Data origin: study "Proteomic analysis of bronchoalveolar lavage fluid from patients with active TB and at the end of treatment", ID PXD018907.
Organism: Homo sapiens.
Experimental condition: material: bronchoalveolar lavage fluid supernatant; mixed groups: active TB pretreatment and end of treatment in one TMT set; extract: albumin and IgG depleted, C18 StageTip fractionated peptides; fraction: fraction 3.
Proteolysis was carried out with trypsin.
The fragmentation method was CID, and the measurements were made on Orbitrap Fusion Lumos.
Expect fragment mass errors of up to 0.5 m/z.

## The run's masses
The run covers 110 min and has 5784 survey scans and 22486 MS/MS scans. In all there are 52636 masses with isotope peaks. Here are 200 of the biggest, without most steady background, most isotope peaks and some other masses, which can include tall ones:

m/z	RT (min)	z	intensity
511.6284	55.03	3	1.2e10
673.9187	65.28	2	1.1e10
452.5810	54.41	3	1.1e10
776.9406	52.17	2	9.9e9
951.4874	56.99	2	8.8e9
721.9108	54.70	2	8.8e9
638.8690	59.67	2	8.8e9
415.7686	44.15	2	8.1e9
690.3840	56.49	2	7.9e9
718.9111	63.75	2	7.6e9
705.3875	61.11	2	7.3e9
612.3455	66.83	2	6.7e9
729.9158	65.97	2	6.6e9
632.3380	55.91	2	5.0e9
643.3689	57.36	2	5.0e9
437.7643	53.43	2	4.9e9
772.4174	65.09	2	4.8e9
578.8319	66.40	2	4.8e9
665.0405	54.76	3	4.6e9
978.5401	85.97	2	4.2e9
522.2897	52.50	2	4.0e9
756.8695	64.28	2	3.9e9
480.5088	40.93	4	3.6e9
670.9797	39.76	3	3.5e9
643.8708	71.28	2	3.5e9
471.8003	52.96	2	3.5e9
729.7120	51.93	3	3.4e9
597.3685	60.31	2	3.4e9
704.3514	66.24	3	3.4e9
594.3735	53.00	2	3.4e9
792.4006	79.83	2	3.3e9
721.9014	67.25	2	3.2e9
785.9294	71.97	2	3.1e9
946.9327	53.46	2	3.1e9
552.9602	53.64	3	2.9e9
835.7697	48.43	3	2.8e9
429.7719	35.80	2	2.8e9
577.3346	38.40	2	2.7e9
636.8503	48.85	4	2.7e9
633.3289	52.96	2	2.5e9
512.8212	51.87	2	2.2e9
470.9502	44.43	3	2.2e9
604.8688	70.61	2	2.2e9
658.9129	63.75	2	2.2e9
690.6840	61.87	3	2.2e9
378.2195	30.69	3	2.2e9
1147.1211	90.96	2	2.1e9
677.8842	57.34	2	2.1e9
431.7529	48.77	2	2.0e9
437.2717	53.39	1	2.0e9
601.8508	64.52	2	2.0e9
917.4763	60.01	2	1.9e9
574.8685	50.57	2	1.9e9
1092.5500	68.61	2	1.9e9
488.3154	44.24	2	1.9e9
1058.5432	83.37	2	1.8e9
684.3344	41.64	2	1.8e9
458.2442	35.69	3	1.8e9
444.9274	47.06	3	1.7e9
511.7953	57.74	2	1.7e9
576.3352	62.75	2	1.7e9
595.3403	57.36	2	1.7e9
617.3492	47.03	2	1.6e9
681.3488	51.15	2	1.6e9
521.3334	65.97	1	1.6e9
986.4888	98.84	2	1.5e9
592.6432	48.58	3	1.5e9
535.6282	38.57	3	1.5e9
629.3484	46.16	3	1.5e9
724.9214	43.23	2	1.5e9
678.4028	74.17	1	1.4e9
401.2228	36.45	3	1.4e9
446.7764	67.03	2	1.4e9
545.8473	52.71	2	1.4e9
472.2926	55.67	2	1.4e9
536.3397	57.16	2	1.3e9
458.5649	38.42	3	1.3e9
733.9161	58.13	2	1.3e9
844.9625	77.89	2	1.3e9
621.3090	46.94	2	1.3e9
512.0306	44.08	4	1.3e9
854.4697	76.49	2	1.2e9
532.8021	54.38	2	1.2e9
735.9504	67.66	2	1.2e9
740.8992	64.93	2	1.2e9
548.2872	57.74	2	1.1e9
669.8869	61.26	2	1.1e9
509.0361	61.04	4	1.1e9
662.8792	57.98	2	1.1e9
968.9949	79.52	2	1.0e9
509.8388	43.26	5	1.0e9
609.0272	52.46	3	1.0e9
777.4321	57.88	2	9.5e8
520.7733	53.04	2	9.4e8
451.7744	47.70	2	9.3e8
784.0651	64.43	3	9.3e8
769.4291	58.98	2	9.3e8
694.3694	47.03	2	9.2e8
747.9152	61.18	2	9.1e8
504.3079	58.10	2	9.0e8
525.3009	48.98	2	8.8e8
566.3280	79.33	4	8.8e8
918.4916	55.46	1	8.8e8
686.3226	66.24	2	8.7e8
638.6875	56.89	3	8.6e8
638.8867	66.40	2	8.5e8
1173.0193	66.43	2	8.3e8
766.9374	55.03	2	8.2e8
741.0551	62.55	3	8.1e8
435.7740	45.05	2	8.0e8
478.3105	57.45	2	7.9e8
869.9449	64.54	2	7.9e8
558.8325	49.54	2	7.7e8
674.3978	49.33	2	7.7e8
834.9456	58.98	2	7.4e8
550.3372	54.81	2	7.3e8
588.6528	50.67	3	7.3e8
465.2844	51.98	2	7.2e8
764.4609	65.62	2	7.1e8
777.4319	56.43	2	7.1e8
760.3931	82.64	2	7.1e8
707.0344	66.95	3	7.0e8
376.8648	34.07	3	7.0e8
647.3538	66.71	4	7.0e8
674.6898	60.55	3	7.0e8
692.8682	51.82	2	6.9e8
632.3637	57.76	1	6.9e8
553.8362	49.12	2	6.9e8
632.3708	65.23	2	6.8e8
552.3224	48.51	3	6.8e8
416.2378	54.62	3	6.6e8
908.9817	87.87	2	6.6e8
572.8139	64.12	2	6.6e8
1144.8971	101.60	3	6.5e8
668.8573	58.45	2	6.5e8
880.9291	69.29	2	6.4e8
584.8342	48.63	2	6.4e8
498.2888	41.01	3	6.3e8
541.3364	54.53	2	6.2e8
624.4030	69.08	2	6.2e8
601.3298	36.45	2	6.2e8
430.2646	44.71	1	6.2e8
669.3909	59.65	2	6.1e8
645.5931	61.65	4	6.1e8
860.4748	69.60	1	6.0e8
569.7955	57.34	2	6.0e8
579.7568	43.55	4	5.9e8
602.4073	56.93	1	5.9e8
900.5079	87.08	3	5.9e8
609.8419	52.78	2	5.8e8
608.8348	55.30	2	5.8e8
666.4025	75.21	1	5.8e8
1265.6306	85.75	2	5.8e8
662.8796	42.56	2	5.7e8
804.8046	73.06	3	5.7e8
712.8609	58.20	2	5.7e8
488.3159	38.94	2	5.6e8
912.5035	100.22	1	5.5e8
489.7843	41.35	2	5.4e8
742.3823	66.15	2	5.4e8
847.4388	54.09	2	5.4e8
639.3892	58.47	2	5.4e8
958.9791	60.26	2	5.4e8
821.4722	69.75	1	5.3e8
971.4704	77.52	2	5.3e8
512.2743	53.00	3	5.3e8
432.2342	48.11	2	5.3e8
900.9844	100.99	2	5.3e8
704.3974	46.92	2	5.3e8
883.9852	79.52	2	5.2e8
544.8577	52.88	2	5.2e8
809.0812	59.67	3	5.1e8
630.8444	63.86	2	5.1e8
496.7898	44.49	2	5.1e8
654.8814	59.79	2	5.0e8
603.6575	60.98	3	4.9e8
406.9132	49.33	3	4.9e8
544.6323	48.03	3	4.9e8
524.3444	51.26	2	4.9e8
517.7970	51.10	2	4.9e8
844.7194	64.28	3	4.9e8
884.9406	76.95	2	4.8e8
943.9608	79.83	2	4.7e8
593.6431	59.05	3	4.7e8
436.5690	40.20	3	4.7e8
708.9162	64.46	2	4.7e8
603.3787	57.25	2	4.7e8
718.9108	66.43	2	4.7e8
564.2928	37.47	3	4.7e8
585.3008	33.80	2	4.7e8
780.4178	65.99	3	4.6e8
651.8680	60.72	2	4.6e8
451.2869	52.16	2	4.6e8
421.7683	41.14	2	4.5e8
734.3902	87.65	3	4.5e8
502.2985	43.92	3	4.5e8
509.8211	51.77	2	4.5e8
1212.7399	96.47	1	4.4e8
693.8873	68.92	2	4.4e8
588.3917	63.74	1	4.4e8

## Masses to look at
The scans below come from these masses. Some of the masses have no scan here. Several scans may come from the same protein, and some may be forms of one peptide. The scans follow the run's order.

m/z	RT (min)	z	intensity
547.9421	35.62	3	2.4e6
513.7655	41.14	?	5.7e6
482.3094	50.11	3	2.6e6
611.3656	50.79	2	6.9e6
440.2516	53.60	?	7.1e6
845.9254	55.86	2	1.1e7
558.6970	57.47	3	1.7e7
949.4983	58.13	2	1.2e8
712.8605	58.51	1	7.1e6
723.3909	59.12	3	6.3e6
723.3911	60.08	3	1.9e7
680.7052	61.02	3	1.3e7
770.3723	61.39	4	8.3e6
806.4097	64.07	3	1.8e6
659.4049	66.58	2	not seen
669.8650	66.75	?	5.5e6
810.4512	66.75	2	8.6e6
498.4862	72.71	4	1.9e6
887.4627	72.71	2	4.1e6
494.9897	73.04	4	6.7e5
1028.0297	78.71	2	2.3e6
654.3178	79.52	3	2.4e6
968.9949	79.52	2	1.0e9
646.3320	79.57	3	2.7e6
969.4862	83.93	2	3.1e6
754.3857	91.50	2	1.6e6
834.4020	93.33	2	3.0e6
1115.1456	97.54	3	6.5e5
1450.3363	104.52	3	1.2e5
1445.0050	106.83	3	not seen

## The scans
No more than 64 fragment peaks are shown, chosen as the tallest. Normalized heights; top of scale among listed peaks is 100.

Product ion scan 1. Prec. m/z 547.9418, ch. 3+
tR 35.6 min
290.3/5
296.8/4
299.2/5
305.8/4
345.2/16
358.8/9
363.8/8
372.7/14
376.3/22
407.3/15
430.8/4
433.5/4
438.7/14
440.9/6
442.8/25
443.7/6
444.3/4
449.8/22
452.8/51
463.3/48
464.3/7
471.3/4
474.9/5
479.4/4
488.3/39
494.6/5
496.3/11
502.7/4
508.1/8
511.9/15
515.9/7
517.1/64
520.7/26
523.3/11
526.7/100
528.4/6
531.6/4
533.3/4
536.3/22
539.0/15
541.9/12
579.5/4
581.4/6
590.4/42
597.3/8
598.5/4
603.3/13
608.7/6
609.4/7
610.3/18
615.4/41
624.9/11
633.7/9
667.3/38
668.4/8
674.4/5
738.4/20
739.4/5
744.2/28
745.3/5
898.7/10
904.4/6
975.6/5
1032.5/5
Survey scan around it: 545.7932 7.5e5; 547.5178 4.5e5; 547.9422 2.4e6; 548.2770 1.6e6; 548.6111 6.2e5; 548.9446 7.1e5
Hits:
* [TMT6plex]-EHTFC[Carbamidomethyl]AGM[Oxidation]SK[TMT6plex]: confident, 99%
From: Haptoglobin (HP, P00738)
Fragment matches:
299.2 b3++
372.7 b4++
376.3 y1
449.8 y6++
452.8 b5++
463.3 y2
464.3 y2 M+1
488.3 b6++
496.3 b2
517.1 b7++
523.3 y7++
541.9 prec-H2O+++
590.4 b8++
597.3 b3
610.3 y3
624.9 b9-H2O++
667.3 y4
668.4 y4 M+1
738.4 y5
739.4 y5 M+1
904.4 b5
1032.5 b7

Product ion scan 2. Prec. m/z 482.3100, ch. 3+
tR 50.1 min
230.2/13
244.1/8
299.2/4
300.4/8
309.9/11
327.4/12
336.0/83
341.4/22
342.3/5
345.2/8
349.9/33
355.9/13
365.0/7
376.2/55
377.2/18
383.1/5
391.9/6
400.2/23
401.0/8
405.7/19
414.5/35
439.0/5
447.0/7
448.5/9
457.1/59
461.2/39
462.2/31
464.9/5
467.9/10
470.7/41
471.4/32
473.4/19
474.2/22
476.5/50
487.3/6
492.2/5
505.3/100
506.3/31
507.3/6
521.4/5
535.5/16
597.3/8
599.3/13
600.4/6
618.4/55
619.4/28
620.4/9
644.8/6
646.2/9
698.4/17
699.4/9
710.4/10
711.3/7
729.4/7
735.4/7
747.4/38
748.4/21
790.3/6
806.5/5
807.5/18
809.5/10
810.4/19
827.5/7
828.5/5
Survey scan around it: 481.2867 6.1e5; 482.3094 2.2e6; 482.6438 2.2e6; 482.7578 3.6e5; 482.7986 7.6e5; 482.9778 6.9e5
Hits:
* [TMT6plex]-KQLVEIEK[TMT6plex]: leaning, 75%
* K[TMT6plex]QLVEIEK[TMT6plex]: doubtful, 5%
Positional isomers that this scan does not fully resolve.
From: Haptoglobin (HP, P00738) (or a close relative), if the peptide is right
Fragment matches, taking the likeliest candidate:
309.9 y3++
349.9 b4++
376.2 y1
377.2 y1 M+1
414.5 b5++
470.7 b6++
476.5 prec-H2O+++
487.3 y2-H2O
505.3 y2
506.3 y2 M+1
535.5 b7++ or y7-H2O++
599.3 b3
618.4 y3
619.4 y3 M+1
698.4 b4
699.4 b4 M+1
729.4 y4-H2O
747.4 y4
748.4 y4 M+1
809.5 b5-H2O
827.5 b5

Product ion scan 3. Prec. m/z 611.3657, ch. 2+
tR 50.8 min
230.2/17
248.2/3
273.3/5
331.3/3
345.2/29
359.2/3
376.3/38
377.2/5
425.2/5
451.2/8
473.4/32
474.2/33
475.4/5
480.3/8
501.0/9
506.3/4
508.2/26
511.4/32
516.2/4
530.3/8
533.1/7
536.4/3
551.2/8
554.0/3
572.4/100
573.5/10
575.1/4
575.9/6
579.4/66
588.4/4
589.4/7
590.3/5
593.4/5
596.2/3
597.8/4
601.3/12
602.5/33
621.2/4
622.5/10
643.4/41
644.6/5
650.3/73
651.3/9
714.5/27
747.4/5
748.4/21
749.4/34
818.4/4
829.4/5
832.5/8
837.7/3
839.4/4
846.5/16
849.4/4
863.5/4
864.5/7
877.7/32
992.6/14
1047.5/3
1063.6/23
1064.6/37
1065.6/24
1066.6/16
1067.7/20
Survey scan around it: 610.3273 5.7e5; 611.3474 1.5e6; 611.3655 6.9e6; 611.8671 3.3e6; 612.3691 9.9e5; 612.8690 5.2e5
Hits:
* [TMT6plex]-DYAAPVK[TMT6plex]: confident, 99%
From: Immunoglobulin heavy variable 3-15 (IGHV3-15, A0A0B4J1V0)
Fragment matches:
345.2 b1
359.2 y1-NH3
376.3 y1
377.2 y1 M+1
475.4 y2
480.3 a2
508.2 b2
551.2 a3
572.4 y3
573.5 y3 M+1
579.4 b3
602.5 prec-H2O++
643.4 y4
644.6 y4 M+1
650.3 b4
651.3 b4 M+1
714.5 y5
747.4 b5
818.4 a6
846.5 b6
877.7 y6

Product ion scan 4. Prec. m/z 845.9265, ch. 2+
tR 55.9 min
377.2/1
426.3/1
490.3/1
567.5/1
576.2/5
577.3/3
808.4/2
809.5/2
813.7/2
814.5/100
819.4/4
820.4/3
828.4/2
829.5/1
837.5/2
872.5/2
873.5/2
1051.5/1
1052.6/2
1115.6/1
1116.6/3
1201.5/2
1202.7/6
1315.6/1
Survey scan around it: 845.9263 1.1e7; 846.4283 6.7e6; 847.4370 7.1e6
Hits:
* [TMT6plex]-M[Oxidation]LPVADQDQC[Carbamidomethyl]IR: fairly confident, 85%
From: Haptoglobin (HP, P00738)
Fragment matches:
377.2 b1
490.3 b2
576.2 y4
577.3 y4 M+1
819.4 y6
872.5 b6
1115.6 b8

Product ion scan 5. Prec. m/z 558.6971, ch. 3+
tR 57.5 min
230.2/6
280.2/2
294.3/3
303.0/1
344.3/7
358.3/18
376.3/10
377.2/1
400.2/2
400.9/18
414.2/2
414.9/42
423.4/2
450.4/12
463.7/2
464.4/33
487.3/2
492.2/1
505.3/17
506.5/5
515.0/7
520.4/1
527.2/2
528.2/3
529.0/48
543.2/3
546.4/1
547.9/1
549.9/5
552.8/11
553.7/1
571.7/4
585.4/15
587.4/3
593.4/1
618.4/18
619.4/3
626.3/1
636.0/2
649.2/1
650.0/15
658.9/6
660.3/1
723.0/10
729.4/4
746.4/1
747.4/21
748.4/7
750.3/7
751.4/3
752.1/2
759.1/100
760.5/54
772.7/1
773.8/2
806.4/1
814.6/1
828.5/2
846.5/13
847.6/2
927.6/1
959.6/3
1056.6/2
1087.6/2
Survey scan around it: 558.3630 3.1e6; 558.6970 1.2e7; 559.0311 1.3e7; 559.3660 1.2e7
Hits:
* [TMT6plex]-K[TMT6plex]QLVEIEK[TMT6plex]: confident, 99%
From: Haptoglobin (HP, P00738) (or a close relative)
Fragment matches:
294.3 b1++
358.3 y1-H2O or b2++
376.3 y1
377.2 y1 M+1
414.9 b3++
464.4 b4++
487.3 y2-H2O
505.3 y2
506.5 y2 M+1
529.0 b5++
552.8 prec-H2O+++
585.4 b6++
587.4 b1
618.4 y3
619.4 y3 M+1
650.0 b7++
747.4 y4
748.4 y4 M+1
846.5 y5
847.6 y5 M+1
959.6 y6
1087.6 y7

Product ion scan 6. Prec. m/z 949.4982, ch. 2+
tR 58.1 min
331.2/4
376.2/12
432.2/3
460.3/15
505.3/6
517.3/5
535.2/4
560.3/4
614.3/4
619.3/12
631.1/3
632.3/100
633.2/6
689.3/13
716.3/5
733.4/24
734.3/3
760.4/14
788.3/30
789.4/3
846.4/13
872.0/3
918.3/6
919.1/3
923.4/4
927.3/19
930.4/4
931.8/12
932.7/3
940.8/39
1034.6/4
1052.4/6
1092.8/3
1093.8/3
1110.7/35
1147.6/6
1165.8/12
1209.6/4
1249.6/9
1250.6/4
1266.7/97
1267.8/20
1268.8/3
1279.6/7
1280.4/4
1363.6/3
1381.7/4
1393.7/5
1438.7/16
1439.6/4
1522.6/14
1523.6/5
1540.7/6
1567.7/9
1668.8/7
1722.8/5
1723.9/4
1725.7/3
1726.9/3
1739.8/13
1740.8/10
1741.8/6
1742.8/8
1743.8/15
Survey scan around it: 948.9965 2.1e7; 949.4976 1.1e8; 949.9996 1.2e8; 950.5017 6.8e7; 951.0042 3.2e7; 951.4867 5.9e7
Hits:
* [TMT6plex]-TEGDGVYTLNNEK[TMT6plex]: confident, 99%
From: Haptoglobin (HP, P00738)
Fragment matches:
331.2 b1
376.2 y1
432.2 a2
460.3 b2
505.3 y2
517.3 b3
614.3 b4-H2O
619.3 y3
632.3 b4
633.2 b4 M+1
689.3 b5
716.3 y4-NH3
733.4 y4
734.3 y4 M+1
760.4 a6
788.3 b6
789.4 b6 M+1
846.4 y5
923.4 a7
930.4 y6-NH3
940.8 prec-H2O++
1034.6 b8-H2O
1052.4 b8
1110.7 y7
1147.6 b9-H2O
1209.6 y8
1249.6 y9-NH3
1250.6 y9-NH3 M+1
1266.7 y9
1267.8 y9 M+1
1279.6 b10
1280.4 b10 M+1
1363.6 y10-H2O
1381.7 y10
1393.7 b11
1438.7 y11
1439.6 y11 M+1
1522.6 b12
1523.6 b12 M+1
1567.7 y12

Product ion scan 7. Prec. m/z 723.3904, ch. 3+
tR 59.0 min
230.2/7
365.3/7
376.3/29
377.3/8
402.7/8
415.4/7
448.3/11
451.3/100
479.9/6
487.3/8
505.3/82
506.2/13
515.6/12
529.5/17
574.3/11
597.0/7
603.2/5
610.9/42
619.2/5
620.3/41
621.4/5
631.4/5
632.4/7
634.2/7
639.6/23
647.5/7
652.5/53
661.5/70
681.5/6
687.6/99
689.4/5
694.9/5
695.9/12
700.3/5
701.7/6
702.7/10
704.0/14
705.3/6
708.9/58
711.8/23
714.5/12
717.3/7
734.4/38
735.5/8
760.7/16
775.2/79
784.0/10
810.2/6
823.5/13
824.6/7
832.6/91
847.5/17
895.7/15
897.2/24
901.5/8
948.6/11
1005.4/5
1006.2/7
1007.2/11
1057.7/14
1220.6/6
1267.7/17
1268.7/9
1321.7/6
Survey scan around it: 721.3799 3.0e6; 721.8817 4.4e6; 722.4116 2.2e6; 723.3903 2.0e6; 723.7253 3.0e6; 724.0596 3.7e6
Hits:
* [TMT6plex]-LRTEGDGVYTLNN[Deamidated]EK[TMT6plex]: fairly confident, 95%
From: Haptoglobin (HP, P00738)
Fragment matches:
365.3 b4++
376.3 y1
377.3 y1 M+1
451.3 b6++
479.9 b7++
487.3 y2-H2O
505.3 y2
506.2 y2 M+1
529.5 b8++
610.9 b9++
620.3 y3
621.4 y3 M+1
634.2 y9++
652.5 b10-H2O++
661.5 b10++
708.9 b11-H2O++
734.4 y4
735.5 y4 M+1
775.2 b12++
823.5 b13-H2O++
832.6 b13++
847.5 y5
897.2 b14++
901.5 b6
948.6 y6
1057.7 b8
1220.6 b9
1267.7 y9
1268.7 y9 M+1
1321.7 b10

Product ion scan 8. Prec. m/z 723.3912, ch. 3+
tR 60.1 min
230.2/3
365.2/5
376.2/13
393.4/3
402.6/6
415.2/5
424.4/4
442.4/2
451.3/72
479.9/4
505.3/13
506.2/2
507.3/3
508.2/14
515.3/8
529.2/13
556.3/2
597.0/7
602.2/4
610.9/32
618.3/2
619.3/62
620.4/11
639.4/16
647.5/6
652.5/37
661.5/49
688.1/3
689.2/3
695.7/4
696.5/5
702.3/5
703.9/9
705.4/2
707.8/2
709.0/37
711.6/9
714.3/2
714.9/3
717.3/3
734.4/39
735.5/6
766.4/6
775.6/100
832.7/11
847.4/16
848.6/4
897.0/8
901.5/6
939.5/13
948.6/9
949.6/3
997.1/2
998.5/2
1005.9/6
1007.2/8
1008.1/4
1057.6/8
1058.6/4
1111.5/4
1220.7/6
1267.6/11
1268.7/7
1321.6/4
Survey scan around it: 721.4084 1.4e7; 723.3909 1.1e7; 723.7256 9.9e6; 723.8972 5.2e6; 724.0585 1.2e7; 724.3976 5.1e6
The same precursor as scan 7. A modification may sit on another residue here, which would move the fragments between the two sites. Recurring here: scan 7's b13++, b14++, y1, y2, y4, y5, y6 and y9.
Hits:
* [TMT6plex]-LRTEGDGVYTLN[Deamidated]NEK[TMT6plex]: fairly confident, 95%
From: Haptoglobin (HP, P00738)
Fragment matches:
365.2 b4++
376.2 y1
424.4 y5++
451.3 b6++
479.9 b7++
505.3 y2
506.2 y2 M+1
529.2 b8++
556.3 y7++
610.9 b9++
619.3 y3
620.4 y3 M+1
652.5 b10-H2O++
661.5 b10++
709.0 b11-H2O++
734.4 y4
735.5 y4 M+1
766.4 b12-H2O++
775.6 b12++
832.7 b13++
847.4 y5
848.6 y5 M+1
897.0 b14++
901.5 b6
948.6 y6
949.6 y6 M+1
1057.6 b8
1058.6 b8 M+1
1111.5 y7
1220.7 b9
1267.6 y9
1268.7 y9 M+1
1321.6 b10

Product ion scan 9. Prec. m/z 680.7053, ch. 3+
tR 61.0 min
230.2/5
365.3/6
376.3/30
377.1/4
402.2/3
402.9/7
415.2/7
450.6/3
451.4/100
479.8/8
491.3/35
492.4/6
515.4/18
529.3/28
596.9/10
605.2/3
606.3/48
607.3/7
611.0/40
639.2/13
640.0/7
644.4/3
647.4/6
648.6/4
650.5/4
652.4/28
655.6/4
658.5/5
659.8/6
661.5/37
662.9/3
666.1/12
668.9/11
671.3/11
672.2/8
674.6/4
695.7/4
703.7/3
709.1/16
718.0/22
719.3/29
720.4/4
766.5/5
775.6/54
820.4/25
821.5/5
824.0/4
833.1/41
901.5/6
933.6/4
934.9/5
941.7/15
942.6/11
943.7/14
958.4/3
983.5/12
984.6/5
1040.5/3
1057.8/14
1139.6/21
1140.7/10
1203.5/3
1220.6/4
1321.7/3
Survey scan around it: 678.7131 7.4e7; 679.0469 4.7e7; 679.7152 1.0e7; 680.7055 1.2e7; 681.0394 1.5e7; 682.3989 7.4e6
Hits:
* [TMT6plex]-LRTEGDGVYTLN[Deamidated]DK[TMT6plex]: confident, 99%
From: Haptoglobin (HP, P00738) (or a close relative)
Fragment matches:
365.3 b4++
376.3 y1
377.1 y1 M+1
451.4 b6++
479.8 b7++
491.3 y2
529.3 b8++
606.3 y3
607.3 y3 M+1
611.0 b9++
647.4 y10-H2O++
652.4 b10-H2O++
661.5 b10++
709.1 b11-H2O++
718.0 b11++
719.3 y4
720.4 y4 M+1
775.6 b12++
820.4 y5
821.5 y5 M+1
824.0 b13-H2O++
833.1 b13++
901.5 b6
958.4 b7
983.5 y6
984.6 y6 M+1
1139.6 y8
1140.7 y8 M+1
1220.6 b9
1321.7 b10

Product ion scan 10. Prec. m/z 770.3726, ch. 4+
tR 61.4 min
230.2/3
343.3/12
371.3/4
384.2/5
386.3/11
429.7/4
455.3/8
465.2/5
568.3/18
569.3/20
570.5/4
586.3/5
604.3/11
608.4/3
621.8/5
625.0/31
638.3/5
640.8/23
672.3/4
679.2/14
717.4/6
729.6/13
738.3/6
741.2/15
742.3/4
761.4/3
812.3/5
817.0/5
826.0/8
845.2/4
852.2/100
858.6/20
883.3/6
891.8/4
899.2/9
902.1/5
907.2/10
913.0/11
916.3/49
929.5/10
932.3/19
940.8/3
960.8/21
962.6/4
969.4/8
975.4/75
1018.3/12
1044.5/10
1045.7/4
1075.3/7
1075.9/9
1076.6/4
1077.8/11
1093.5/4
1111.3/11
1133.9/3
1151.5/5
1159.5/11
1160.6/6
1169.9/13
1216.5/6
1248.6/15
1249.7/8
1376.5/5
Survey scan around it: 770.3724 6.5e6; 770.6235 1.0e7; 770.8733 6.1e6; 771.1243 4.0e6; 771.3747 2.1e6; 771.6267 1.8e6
Hits:
* [TMT6plex]-LPEC[Carbamidomethyl]EADDGC[Carbamidomethyl]PK[TMT6plex]PPEIAHGYVEH: confident, 99%
From: Haptoglobin (HP, P00738)
Fragment matches:
343.3 b1
371.3 y6++
384.2 y3
568.3 y13+++
569.3 b3
586.3 y5-H2O
604.3 y5
621.8 y14+++
625.0 y11++
640.8 y15+++
679.2 y16+++
729.6 b4
741.2 y6 or y18+++
812.3 y7
852.2 y13++
858.6 b5
899.2 b20+++
913.0 y22+++
916.3 b12++
929.5 b6
932.3 y14++ or b21+++
960.8 y15++
975.4 b22+++
1018.3 y16++
1044.5 b7
1045.7 b7 M+1
1075.9 y17++
1077.8 b15++
1111.3 y18++
1151.5 y10
1159.5 b8
1160.6 b8 M+1
1169.9 b17++
1216.5 b9
1248.6 y11
1249.7 y11 M+1
1376.5 b10

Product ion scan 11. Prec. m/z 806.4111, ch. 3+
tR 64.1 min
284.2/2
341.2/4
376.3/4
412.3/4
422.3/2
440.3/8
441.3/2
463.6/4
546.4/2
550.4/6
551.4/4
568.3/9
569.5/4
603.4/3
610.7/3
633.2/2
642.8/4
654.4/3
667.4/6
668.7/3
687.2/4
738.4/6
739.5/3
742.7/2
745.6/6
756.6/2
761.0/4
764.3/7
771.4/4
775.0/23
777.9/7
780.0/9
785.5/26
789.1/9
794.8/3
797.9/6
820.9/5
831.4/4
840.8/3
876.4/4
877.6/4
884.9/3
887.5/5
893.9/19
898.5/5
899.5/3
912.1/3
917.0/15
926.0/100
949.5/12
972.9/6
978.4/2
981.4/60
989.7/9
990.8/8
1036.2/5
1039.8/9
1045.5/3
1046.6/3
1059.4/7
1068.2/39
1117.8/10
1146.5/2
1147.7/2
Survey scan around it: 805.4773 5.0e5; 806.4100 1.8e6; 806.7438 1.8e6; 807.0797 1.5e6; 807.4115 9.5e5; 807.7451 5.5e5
Against scan 1, this peptide measures about 775.41 Da heavier. The peaks in common include that scan's y1, y4 and y5.
Hits:
* SPVGVQPILNEHTFC[Carbamidomethyl]AGM[Oxidation]SK[TMT6plex]: confident, 99%
From: Haptoglobin (HP, P00738)
Fragment matches:
284.2 b3
341.2 b4
376.3 y1
422.3 b5-H2O
440.3 b5
441.3 b5 M+1
550.4 b6-H2O
568.3 b6
569.5 b6 M+1
667.4 y4
738.4 y5
739.5 y5 M+1
898.5 y6
899.5 y6 M+1
989.7 y15++
1045.5 y7
1146.5 y8

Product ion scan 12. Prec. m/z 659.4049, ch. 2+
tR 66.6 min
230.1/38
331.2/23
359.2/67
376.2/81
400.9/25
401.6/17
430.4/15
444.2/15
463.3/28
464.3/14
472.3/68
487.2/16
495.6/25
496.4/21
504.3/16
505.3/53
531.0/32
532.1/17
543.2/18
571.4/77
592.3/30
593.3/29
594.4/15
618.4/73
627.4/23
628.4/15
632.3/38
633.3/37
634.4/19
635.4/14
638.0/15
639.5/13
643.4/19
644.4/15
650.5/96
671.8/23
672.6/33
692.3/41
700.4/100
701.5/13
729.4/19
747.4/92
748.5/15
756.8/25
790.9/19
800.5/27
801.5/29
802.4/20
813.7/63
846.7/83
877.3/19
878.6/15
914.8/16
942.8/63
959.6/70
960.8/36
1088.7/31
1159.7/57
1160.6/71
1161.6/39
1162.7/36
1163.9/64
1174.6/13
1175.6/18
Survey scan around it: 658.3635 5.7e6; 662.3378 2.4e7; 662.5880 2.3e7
Against scan 5, this peptide measures about 356.27 Da lighter. The peaks in common include scan 5's y1, y2, y3, y4, y5 and y6.
Hits:
* [TMT6plex]-Q[Deamidated]LVEIEK[TMT6plex]: confident, 99%
From: Haptoglobin (HP, P00738) (or a close relative)
Fragment matches:
331.2 a1
359.2 b1
376.2 y1
444.2 a2
472.3 b2
487.2 y2-H2O
505.3 y2
571.4 b3
618.4 y3
650.5 prec-H2O++
700.4 b4
701.5 b4 M+1
729.4 y4-H2O
747.4 y4
748.5 y4 M+1
846.7 y5
959.6 y6

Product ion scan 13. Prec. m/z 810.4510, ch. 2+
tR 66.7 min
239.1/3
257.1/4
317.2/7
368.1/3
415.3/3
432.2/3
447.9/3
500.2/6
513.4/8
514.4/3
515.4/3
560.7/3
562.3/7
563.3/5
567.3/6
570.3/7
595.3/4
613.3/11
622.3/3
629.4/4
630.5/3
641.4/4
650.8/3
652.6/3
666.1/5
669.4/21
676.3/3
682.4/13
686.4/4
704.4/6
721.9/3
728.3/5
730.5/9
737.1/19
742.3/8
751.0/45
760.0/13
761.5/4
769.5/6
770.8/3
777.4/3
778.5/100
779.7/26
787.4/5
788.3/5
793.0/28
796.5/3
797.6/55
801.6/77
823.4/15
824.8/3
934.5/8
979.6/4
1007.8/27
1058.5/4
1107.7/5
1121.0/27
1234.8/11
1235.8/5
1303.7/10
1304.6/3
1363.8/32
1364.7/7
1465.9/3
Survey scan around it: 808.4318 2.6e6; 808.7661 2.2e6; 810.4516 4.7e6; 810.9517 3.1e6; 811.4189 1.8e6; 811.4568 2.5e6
Hits:
* [TMT6plex]-SPVGVQPILNEHT: confident, 99%
From: Haptoglobin (HP, P00738) (or a close relative)
Fragment matches:
239.1 y2-H2O
257.1 y2
317.2 b1
368.1 y3-H2O
500.2 y4
513.4 b3
514.4 b3 M+1
570.3 b4
595.3 y5-H2O
613.3 y5
641.4 a5
669.4 b5
751.0 b12++
769.5 a6
797.6 b6
801.6 prec-H2O++
823.4 y7
934.5 y8-NH3
979.6 a8
1107.7 y10
1234.8 b10
1235.8 b10 M+1
1303.7 y12
1304.6 y12 M+1
1363.8 b11
1364.7 b11 M+1

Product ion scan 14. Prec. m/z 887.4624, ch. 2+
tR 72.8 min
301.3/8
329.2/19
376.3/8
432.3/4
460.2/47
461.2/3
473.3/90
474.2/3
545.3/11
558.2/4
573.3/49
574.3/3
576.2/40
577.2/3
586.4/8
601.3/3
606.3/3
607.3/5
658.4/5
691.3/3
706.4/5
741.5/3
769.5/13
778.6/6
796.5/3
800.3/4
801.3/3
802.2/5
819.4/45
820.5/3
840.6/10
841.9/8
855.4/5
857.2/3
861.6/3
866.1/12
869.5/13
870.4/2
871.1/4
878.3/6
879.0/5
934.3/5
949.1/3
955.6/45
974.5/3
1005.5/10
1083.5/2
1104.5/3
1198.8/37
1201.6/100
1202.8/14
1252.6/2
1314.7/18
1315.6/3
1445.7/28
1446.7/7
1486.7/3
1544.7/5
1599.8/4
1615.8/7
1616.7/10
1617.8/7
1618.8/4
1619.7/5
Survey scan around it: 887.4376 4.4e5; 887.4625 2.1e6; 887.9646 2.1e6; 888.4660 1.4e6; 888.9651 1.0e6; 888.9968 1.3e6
Compared with scan 4, the neutral mass is about 83.07 Da heavier. The peaks in common include that scan's y4 and y6. Shifted by that mass: scan 4's b1 to 460.2 (b2 here), b2 to 573.3 (b3 here), b6 to 955.6 (b7 here), b8 to 1198.8 (b9 here).
Hits:
* [TMT6plex]-VMLPVADQDQC[Carbamidomethyl]IR: confident, 99%
From: Haptoglobin (HP, P00738)
Fragment matches:
301.3 a1
329.2 b1
432.3 a2
460.2 b2
461.2 b2 M+1
545.3 a3
558.2 y4-H2O
573.3 b3
574.3 b3 M+1
576.2 y4
577.2 y4 M+1
601.3 y10++
691.3 y5
741.5 a5
769.5 b5
819.4 y6
820.5 y6 M+1
840.6 b6
934.3 y7
955.6 b7
1005.5 y8
1104.5 y9
1198.8 b9
1201.6 y10
1314.7 y11
1315.6 y11 M+1
1445.7 y12
1446.7 y12 M+1
1486.7 b11
1599.8 b12

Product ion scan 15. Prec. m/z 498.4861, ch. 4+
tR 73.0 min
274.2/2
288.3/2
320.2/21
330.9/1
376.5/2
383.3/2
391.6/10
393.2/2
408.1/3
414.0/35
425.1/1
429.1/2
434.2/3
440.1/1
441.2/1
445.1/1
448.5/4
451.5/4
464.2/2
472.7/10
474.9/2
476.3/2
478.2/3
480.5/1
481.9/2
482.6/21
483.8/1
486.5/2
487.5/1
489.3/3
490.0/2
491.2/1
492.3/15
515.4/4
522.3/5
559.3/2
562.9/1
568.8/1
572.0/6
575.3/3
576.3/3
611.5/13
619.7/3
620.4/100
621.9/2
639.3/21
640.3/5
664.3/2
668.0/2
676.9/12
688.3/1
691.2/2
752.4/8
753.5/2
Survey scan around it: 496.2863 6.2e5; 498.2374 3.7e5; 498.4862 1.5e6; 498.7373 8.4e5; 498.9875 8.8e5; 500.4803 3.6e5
Hits:
* [TMT6plex]-YVM[Oxidation]LPVADQDQC[Carbamidomethyl]IR, carrying a calcium ion in place of two protons (+37.947 Da) at an undetermined site: fairly confident, 90%
From: Haptoglobin (HP, P00738)
Fragment matches:
288.3 y2
320.2 b3++
393.2 b1
492.3 b2
522.3 y8++
559.3 y4-NH3
576.3 y4
620.4 y10++
639.3 b3
640.3 b3 M+1
676.9 y11++
752.4 b4
753.5 b4 M+1

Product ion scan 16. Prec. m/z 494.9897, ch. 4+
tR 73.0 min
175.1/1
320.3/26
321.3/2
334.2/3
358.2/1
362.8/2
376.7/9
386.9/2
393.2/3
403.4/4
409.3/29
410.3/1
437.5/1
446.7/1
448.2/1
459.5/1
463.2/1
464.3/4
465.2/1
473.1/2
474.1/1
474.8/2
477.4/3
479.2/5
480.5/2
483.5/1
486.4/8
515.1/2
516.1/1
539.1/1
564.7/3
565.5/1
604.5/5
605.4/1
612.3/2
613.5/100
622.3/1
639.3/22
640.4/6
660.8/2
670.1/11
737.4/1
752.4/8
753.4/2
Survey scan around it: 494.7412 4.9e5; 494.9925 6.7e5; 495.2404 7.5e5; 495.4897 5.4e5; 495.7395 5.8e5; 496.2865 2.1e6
Relative to scan 15, the neutral mass is about 13.99 Da lighter. Shared peaks include that scan's b1, b3, b3++ and b4. Shifted by that mass, divided by the ion's charge: that scan's y10++ to 613.5, y11++ to 670.1.
Hits:
* [TMT6plex]-YVM[Oxidation]LPVADQDQC[Carbamidomethyl]IR + an aluminium ion in place of three protons (+23.958 Da) (site open): fairly confident, 90%
From: Haptoglobin (HP, P00738)
Fragment matches:
320.3 b3++
376.7 b4++
393.2 b1
464.3 a2
564.7 y9++
613.5 y10++
639.3 b3
640.4 b3 M+1
670.1 y11++
752.4 b4
753.4 b4 M+1

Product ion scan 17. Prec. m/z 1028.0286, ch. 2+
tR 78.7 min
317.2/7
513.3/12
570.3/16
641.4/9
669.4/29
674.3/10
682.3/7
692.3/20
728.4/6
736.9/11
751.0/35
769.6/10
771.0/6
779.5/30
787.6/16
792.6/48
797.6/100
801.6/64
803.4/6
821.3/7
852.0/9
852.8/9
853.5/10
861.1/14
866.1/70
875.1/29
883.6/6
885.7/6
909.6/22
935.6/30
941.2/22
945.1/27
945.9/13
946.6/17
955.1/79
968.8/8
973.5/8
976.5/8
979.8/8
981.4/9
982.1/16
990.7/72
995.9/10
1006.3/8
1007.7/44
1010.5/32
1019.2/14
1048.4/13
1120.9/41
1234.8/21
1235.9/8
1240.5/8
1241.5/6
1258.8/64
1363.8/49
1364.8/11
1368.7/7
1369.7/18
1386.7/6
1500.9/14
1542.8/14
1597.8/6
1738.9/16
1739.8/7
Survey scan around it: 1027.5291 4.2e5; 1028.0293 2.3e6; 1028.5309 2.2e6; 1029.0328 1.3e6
Relative to scan 13, this peptide measures about 435.16 Da heavier. Recurring here: scan 13's b1, b3, b4, b5, b6, b10, b11 and b12++. Moved by the same mass: that scan's y2 to 692.3 (y6 here), y4 to 935.6 (y8 here), y5 to 1048.4 (y9 here), y7 to 1258.8 (y11 here), y10 to 1542.8 (y14 here).
Hits:
* [TMT6plex]-SPVGVQPILNEHTFC[Carbamidomethyl]AG: confident, 99%
From: Haptoglobin (HP, P00738)
Fragment matches:
317.2 b1
513.3 b3
570.3 b4
641.4 a5
669.4 b5
674.3 y6-H2O
692.3 y6
751.0 b12++
769.6 a6
779.5 b6-H2O
797.6 b6
801.6 b13++
803.4 y7-H2O
821.3 y7
861.1 y16-H2O++
875.1 b14++
935.6 y8
955.1 b15++
979.8 a8
990.7 b16++ or b8-NH3
1007.7 b8
1019.2 prec-H2O++
1048.4 y9
1120.9 b9
1234.8 b10
1235.9 b10 M+1
1258.8 y11
1363.8 b11
1364.8 b11 M+1
1368.7 y12-H2O
1369.7 y12-NH3
1386.7 y12
1500.9 b12
1542.8 y14
1738.9 y16
1739.8 y16 M+1

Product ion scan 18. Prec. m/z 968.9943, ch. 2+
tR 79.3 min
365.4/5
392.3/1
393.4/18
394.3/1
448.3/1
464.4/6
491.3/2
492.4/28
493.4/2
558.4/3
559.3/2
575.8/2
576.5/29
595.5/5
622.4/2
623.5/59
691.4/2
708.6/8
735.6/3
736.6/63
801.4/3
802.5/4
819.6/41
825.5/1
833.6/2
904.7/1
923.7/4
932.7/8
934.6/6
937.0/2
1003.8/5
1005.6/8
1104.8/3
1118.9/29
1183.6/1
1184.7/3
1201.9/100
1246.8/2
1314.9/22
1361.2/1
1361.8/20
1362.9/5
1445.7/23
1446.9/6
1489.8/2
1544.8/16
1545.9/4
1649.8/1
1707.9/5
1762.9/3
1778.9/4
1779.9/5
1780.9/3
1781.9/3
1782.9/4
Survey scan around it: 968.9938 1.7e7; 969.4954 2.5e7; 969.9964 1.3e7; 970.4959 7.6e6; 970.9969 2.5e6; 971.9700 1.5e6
Relative to scan 14, the neutral mass is about 163.06 Da heavier. Shared peaks include that scan's y4, y6, y7, y8, y9, y10, y11 and y12. Shifted by that mass: scan 14's b1 to 492.4 (b2 here), b2 to 623.5 (b3 here), b3 to 736.6 (b4 here), b5 to 932.7 (b6 here), b6 to 1003.8 (b7 here).
Hits:
* [TMT6plex]-YVMLPVADQDQC[Carbamidomethyl]IR: confident, 99%
From: Haptoglobin (HP, P00738)
Fragment matches:
365.4 a1
393.4 b1
394.3 b1 M+1
448.3 y3
464.4 a2
492.4 b2
493.4 b2 M+1
558.4 y4-H2O
576.5 y4
595.5 a3
623.5 b3
708.6 a4
736.6 b4
801.4 y6-H2O
802.5 y6-NH3
819.6 y6
833.6 b5
904.7 a6
932.7 b6
934.6 y7
1003.8 b7
1005.6 y8
1104.8 y9
1118.9 b8
1184.7 y10-NH3
1201.9 y10
1246.8 b9
1314.9 y11
1361.8 b10
1362.9 b10 M+1
1445.7 y12
1544.8 y13
1545.9 y13 M+1

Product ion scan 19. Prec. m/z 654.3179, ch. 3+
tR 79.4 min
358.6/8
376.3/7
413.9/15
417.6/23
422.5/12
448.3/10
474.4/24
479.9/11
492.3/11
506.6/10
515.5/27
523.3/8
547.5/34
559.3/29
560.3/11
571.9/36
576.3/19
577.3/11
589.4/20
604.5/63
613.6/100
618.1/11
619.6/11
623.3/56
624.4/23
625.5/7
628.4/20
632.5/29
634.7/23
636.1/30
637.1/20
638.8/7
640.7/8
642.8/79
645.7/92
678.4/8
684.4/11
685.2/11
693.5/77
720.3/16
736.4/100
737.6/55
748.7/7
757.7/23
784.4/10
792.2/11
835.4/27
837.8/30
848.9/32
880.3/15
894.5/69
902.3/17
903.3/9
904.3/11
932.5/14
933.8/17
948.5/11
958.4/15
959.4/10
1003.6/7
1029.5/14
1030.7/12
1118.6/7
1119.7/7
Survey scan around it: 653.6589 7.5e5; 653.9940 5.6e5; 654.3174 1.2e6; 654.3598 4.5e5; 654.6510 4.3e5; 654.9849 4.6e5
Against scan 16, the neutral mass is about 16.00 Da lighter. Shared peaks include that scan's y10++. Moved by the same mass: that scan's b3 to 623.3, b4 to 736.4.
Hits:
* [TMT6plex]-YVMLPVADQDQC[Carbamidomethyl]IR and an aluminium ion in place of three protons (+23.958 Da), position not fixed by the fragments: fairly confident, 90%
From: Haptoglobin (HP, P00738)
Fragment matches:
422.5 y6++
448.3 y3
474.4 b2-H2O
479.9 y7++
492.3 b2
515.5 y8++
559.3 y4-NH3
560.3 y4-NH3 M+1
576.3 y4
613.6 y10++
623.3 b3
624.4 b3 M+1
684.4 b10-H2O++
693.5 b10++
736.4 b4
757.7 b11++
837.8 b12++
932.5 b6
958.4 y7
959.4 y7 M+1
1003.6 b7
1029.5 y8
1118.6 b8

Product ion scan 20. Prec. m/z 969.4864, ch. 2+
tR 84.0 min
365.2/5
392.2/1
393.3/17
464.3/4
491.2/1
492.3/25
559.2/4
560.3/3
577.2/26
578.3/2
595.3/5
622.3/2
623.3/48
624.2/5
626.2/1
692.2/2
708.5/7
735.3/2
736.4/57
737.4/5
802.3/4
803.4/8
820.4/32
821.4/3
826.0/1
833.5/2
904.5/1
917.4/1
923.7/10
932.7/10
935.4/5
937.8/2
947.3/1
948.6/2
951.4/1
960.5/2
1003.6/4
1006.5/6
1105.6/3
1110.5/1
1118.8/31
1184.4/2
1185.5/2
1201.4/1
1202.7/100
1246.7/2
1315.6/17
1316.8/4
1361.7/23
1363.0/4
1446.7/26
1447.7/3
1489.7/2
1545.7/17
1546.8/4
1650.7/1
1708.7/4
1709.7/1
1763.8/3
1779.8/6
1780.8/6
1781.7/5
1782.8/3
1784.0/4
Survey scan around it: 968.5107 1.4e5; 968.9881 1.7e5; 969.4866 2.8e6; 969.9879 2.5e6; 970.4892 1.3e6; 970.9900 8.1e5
Against scan 18, the neutral mass is about 0.98 Da heavier. Shared peaks include that scan's b3, b4, b5, b6, b7, b8, b9 and b10.
Hits:
* [TMT6plex]-YVMLPVADQDQ[Deamidated]C[Carbamidomethyl]IR: fairly confident, 95%
From: Haptoglobin (HP, P00738)
Fragment matches:
365.2 a1
393.3 b1
464.3 a2
492.3 b2
559.2 y4-H2O
577.2 y4
578.3 y4 M+1
595.3 a3
623.3 b3
624.2 b3 M+1
708.5 a4
736.4 b4
737.4 b4 M+1
802.3 y6-H2O
803.4 y6-NH3
820.4 y6
821.4 y6 M+1
833.5 b5
917.4 y7-H2O
932.7 b6
935.4 y7
960.5 prec-H2O++
1003.6 b7
1006.5 y8
1105.6 y9
1118.8 b8
1185.5 y10-NH3
1202.7 y10
1246.7 b9
1315.6 y11
1316.8 y11 M+1
1361.7 b10
1446.7 y12
1447.7 y12 M+1
1545.7 y13
1546.8 y13 M+1
1650.7 b12
1763.8 b13

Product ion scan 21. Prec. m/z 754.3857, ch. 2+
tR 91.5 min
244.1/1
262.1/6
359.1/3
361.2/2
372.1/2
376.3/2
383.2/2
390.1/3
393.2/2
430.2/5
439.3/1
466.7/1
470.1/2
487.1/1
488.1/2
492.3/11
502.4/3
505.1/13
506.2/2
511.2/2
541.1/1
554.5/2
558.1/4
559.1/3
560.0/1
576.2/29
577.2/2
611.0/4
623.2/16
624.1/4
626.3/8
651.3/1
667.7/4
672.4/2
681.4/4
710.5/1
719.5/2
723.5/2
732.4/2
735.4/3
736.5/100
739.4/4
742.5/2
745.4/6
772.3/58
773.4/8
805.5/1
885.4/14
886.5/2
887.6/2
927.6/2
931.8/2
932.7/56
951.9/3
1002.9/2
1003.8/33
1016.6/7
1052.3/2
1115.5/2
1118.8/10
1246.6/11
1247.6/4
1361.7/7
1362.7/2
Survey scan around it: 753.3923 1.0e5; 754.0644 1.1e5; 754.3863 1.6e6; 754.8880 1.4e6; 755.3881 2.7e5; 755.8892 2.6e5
Compared with scan 18, the neutral mass is about 429.22 Da lighter. Recurring here: that scan's b2, b3, b4, b6, b9 and b10. Shifted by that mass: that scan's y6 to 390.1 (y3 here), y7 to 505.1 (y4 here), y8 to 576.2 (y5 here), y10 to 772.3 (y7 here), y11 to 885.4 (y8 here).
Hits:
* [TMT6plex]-YVMLPVADQDQ: confident, 99%
From: Haptoglobin (HP, P00738)
Fragment matches:
262.1 y2
390.1 y3
492.3 b2
505.1 y4
506.2 y4 M+1
558.1 y5-H2O
576.2 y5
577.2 y5 M+1
623.2 b3
624.1 b3 M+1
736.5 b4
745.4 prec-H2O++
772.3 y7
773.4 y7 M+1
885.4 y8
886.5 y8 M+1
932.7 b6
1016.6 y9
1246.6 b9
1247.6 b9 M+1
1361.7 b10
1362.7 b10 M+1

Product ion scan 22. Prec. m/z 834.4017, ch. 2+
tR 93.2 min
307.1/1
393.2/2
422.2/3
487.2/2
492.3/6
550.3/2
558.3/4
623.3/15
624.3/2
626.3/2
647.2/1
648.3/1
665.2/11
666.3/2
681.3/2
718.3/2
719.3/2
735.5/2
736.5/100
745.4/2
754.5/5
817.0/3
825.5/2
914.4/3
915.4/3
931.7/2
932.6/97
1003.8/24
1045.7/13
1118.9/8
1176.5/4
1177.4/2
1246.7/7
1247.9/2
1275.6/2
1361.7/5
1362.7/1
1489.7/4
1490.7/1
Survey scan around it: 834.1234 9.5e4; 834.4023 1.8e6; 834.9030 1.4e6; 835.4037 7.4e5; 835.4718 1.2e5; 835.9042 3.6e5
Compared with scan 21, this peptide measures about 160.03 Da heavier. The peaks in common include that scan's b2, b3, b9 and b10. Shifted by that mass: that scan's y2 to 422.2 (y3 here), y3 to 550.3 (y4 here), y4 to 665.2 (y5 here), y8 to 1045.7 (y9 here), y9 to 1176.5 (y10 here).
Hits:
* [TMT6plex]-YVMLPVADQDQC[Carbamidomethyl]: confident, 99%
From: Haptoglobin (HP, P00738)
Fragment matches:
307.1 y2
393.2 b1
422.2 y3
492.3 b2
550.3 y4
623.3 b3
624.3 b3 M+1
665.2 y5
666.3 y5 M+1
718.3 y6-H2O
736.5 b4 or y6
825.5 prec-H2O++
914.4 y8-H2O
915.4 y8-NH3
932.6 b6 or y8
1003.8 b7
1045.7 y9
1118.9 b8
1176.5 y10
1177.4 y10 M+1
1246.7 b9
1247.9 b9 M+1
1275.6 y11
1361.7 b10
1362.7 b10 M+1
1489.7 b11
1490.7 b11 M+1

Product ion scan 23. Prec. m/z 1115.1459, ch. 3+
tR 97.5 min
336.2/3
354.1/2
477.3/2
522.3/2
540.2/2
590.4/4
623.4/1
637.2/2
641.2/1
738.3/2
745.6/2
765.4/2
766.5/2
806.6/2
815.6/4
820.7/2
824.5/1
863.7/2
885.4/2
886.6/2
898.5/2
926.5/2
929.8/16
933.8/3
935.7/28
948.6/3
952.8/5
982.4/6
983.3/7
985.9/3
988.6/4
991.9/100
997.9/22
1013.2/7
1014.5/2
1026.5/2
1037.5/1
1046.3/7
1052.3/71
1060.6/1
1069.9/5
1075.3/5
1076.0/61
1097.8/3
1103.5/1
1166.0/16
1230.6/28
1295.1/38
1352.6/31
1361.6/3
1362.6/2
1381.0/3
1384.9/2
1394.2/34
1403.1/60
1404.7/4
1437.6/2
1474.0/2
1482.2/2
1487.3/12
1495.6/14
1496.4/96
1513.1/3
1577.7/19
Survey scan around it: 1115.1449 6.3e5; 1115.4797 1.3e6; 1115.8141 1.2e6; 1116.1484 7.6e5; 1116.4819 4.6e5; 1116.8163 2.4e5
Hits:
* [TMT6plex]-YQEDTC[Carbamidomethyl]YGDAGSAFAVHDLEEDTWYAT: fairly confident, 90%
From: Haptoglobin (HP, P00738)
Fragment matches:
336.2 y3-H2O
354.1 y3
540.2 y4
885.4 y7
991.9 y18++
1403.1 b23++
1495.6 b24++

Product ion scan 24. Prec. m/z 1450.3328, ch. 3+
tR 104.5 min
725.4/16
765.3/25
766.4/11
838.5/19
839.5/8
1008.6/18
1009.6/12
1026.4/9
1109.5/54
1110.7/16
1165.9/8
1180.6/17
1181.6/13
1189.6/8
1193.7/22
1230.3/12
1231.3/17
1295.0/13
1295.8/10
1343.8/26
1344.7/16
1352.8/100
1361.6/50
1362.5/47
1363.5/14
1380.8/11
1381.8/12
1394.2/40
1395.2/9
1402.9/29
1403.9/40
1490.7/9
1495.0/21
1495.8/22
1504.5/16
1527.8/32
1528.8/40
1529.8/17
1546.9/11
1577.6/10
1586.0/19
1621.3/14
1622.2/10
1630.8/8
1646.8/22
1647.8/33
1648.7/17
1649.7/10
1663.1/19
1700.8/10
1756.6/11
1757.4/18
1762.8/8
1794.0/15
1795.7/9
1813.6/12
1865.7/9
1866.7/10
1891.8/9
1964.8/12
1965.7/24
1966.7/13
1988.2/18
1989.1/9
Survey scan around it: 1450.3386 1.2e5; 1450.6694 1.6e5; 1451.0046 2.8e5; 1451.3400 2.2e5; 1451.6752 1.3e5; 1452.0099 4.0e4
Hits:
* [TMT6plex]-YQEDTC[Carbamidomethyl]YGDAGSAFAVHDLEEDTW[Oxidation]YATGILSFDK[TMT6plex]: leaning, 65%
From: Haptoglobin (HP, P00738), if the peptide is right
Fragment matches:
725.4 y4
765.3 b4
766.4 b4 M+1
838.5 y5
839.5 y5 M+1
1008.6 y7
1009.6 y7 M+1
1026.4 b6
1165.9 b19++
1180.6 y9
1181.6 y9 M+1
1189.6 b7
1230.3 b20++
1295.0 b21++
1343.8 y10
1344.7 y10 M+1
1361.6 b9
1362.5 b9 M+1
1402.9 b23++
1527.8 y11-H2O
1528.8 y11-NH3
1529.8 y11-NH3 M+1
1646.8 y12
1647.8 b13
1648.7 b13 M+1
1865.7 b15
1866.7 b15 M+1
1964.8 b16

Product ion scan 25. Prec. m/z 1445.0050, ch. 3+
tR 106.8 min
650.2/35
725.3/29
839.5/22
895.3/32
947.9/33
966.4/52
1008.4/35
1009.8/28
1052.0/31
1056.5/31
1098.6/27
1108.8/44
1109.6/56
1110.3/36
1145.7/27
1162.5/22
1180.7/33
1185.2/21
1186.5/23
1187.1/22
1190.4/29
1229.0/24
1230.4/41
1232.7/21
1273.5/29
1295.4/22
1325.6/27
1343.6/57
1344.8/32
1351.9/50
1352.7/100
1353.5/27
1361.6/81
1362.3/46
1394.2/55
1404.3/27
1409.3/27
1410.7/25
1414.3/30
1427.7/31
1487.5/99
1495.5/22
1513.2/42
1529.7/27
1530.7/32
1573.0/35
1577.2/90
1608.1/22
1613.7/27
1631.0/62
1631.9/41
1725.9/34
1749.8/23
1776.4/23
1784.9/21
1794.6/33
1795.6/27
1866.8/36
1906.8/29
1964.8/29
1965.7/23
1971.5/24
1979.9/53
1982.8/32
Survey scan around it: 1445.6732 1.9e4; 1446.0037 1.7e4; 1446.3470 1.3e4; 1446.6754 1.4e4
Hits:
* [TMT6plex]-YQEDTC[Carbamidomethyl]YGDAGSAFAVHDLEEDTWYATGILSFDK[TMT6plex]: confident, 99%
From: Haptoglobin (HP, P00738)
Fragment matches:
650.2 b3
725.3 y4
1008.4 y7
1052.0 b17++
1108.8 b18++
1109.6 y8
1162.5 y9-H2O
1180.7 y9
1185.2 y18++
1190.4 y30+++
1230.4 b20++
1325.6 y10-H2O
1343.6 y10 or y21++
1351.9 b22++
1361.6 b9
1495.5 b24++
1529.7 y11
1530.7 y11 M+1
1573.0 y27++
1577.2 b25++
1613.7 y12-NH3
1631.0 y12
1631.9 y12 M+1
1784.9 y30++
1794.6 b14
1795.6 b14 M+1
1906.8 y32++
1964.8 b16
1965.7 b16 M+1

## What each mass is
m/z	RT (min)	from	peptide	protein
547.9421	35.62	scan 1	[TMT6plex]-EHTFC[Carbamidomethyl]AGM[Oxidation]SK[TMT6plex]	HP
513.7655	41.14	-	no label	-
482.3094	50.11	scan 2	[TMT6plex]-KQLVEIEK[TMT6plex] (uncertain)	HP (or a close relative), if the peptide is right
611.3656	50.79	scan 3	[TMT6plex]-DYAAPVK[TMT6plex]	IGHV3-15
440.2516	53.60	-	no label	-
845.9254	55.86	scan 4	[TMT6plex]-M[Oxidation]LPVADQDQC[Carbamidomethyl]IR	HP
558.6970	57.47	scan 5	[TMT6plex]-K[TMT6plex]QLVEIEK[TMT6plex]	HP (or a close relative)
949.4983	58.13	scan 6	[TMT6plex]-TEGDGVYTLNNEK[TMT6plex]	HP
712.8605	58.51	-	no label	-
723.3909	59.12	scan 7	[TMT6plex]-LRTEGDGVYTLNN[Deamidated]EK[TMT6plex]	HP
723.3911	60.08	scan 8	[TMT6plex]-LRTEGDGVYTLN[Deamidated]NEK[TMT6plex]	HP
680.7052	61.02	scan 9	[TMT6plex]-LRTEGDGVYTLN[Deamidated]DK[TMT6plex]	HP (or a close relative)
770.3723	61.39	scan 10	[TMT6plex]-LPEC[Carbamidomethyl]EADDGC[Carbamidomethyl]PK[TMT6plex]PPEIAHGYVEH	HP
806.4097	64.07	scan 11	SPVGVQPILNEHTFC[Carbamidomethyl]AGM[Oxidation]SK[TMT6plex]	HP
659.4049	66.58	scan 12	[TMT6plex]-Q[Deamidated]LVEIEK[TMT6plex]	HP (or a close relative)
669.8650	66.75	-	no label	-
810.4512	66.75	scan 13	[TMT6plex]-SPVGVQPILNEHT	HP (or a close relative)
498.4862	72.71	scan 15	[TMT6plex]-YVM[Oxidation]LPVADQDQC[Carbamidomethyl]IR with a calcium ion in place of two protons (+37.947 Da) (unlocalised)	HP
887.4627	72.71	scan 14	[TMT6plex]-VMLPVADQDQC[Carbamidomethyl]IR	HP
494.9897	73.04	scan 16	[TMT6plex]-YVM[Oxidation]LPVADQDQC[Carbamidomethyl]IR, carrying an aluminium ion in place of three protons (+23.958 Da) at an undetermined site	HP
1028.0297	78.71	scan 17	[TMT6plex]-SPVGVQPILNEHTFC[Carbamidomethyl]AG	HP
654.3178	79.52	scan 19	[TMT6plex]-YVMLPVADQDQC[Carbamidomethyl]IR with an aluminium ion in place of three protons (+23.958 Da); the site is not settled	HP
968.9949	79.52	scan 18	[TMT6plex]-YVMLPVADQDQC[Carbamidomethyl]IR	HP
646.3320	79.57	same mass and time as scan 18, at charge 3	[TMT6plex]-YVMLPVADQDQC[Carbamidomethyl]IR	HP
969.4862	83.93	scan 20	[TMT6plex]-YVMLPVADQDQ[Deamidated]C[Carbamidomethyl]IR	HP
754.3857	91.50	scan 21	[TMT6plex]-YVMLPVADQDQ	HP
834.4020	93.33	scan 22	[TMT6plex]-YVMLPVADQDQC[Carbamidomethyl]	HP
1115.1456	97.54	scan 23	[TMT6plex]-YQEDTC[Carbamidomethyl]YGDAGSAFAVHDLEEDTWYAT	HP
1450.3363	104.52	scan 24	[TMT6plex]-YQEDTC[Carbamidomethyl]YGDAGSAFAVHDLEEDTW[Oxidation]YATGILSFDK[TMT6plex] (uncertain)	HP, if the peptide is right
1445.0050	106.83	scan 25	[TMT6plex]-YQEDTC[Carbamidomethyl]YGDAGSAFAVHDLEEDTWYATGILSFDK[TMT6plex]	HP

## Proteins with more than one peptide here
- Scans 1, 4, 5, 6, 7, 8, 9, 10, 11, 12, 13, 14, 15, 16, 17, 18, 19, 20, 21, 22, 23 and 25: 17 peptides of Haptoglobin (HP, P00738). These scans cover residues 58-71, 83-105, 117-131, 228-235, 298-311 and 326-379 of its 406 residues. 4 of the peptides could also come from a close relative. Scans 2 and 24 may belong here too.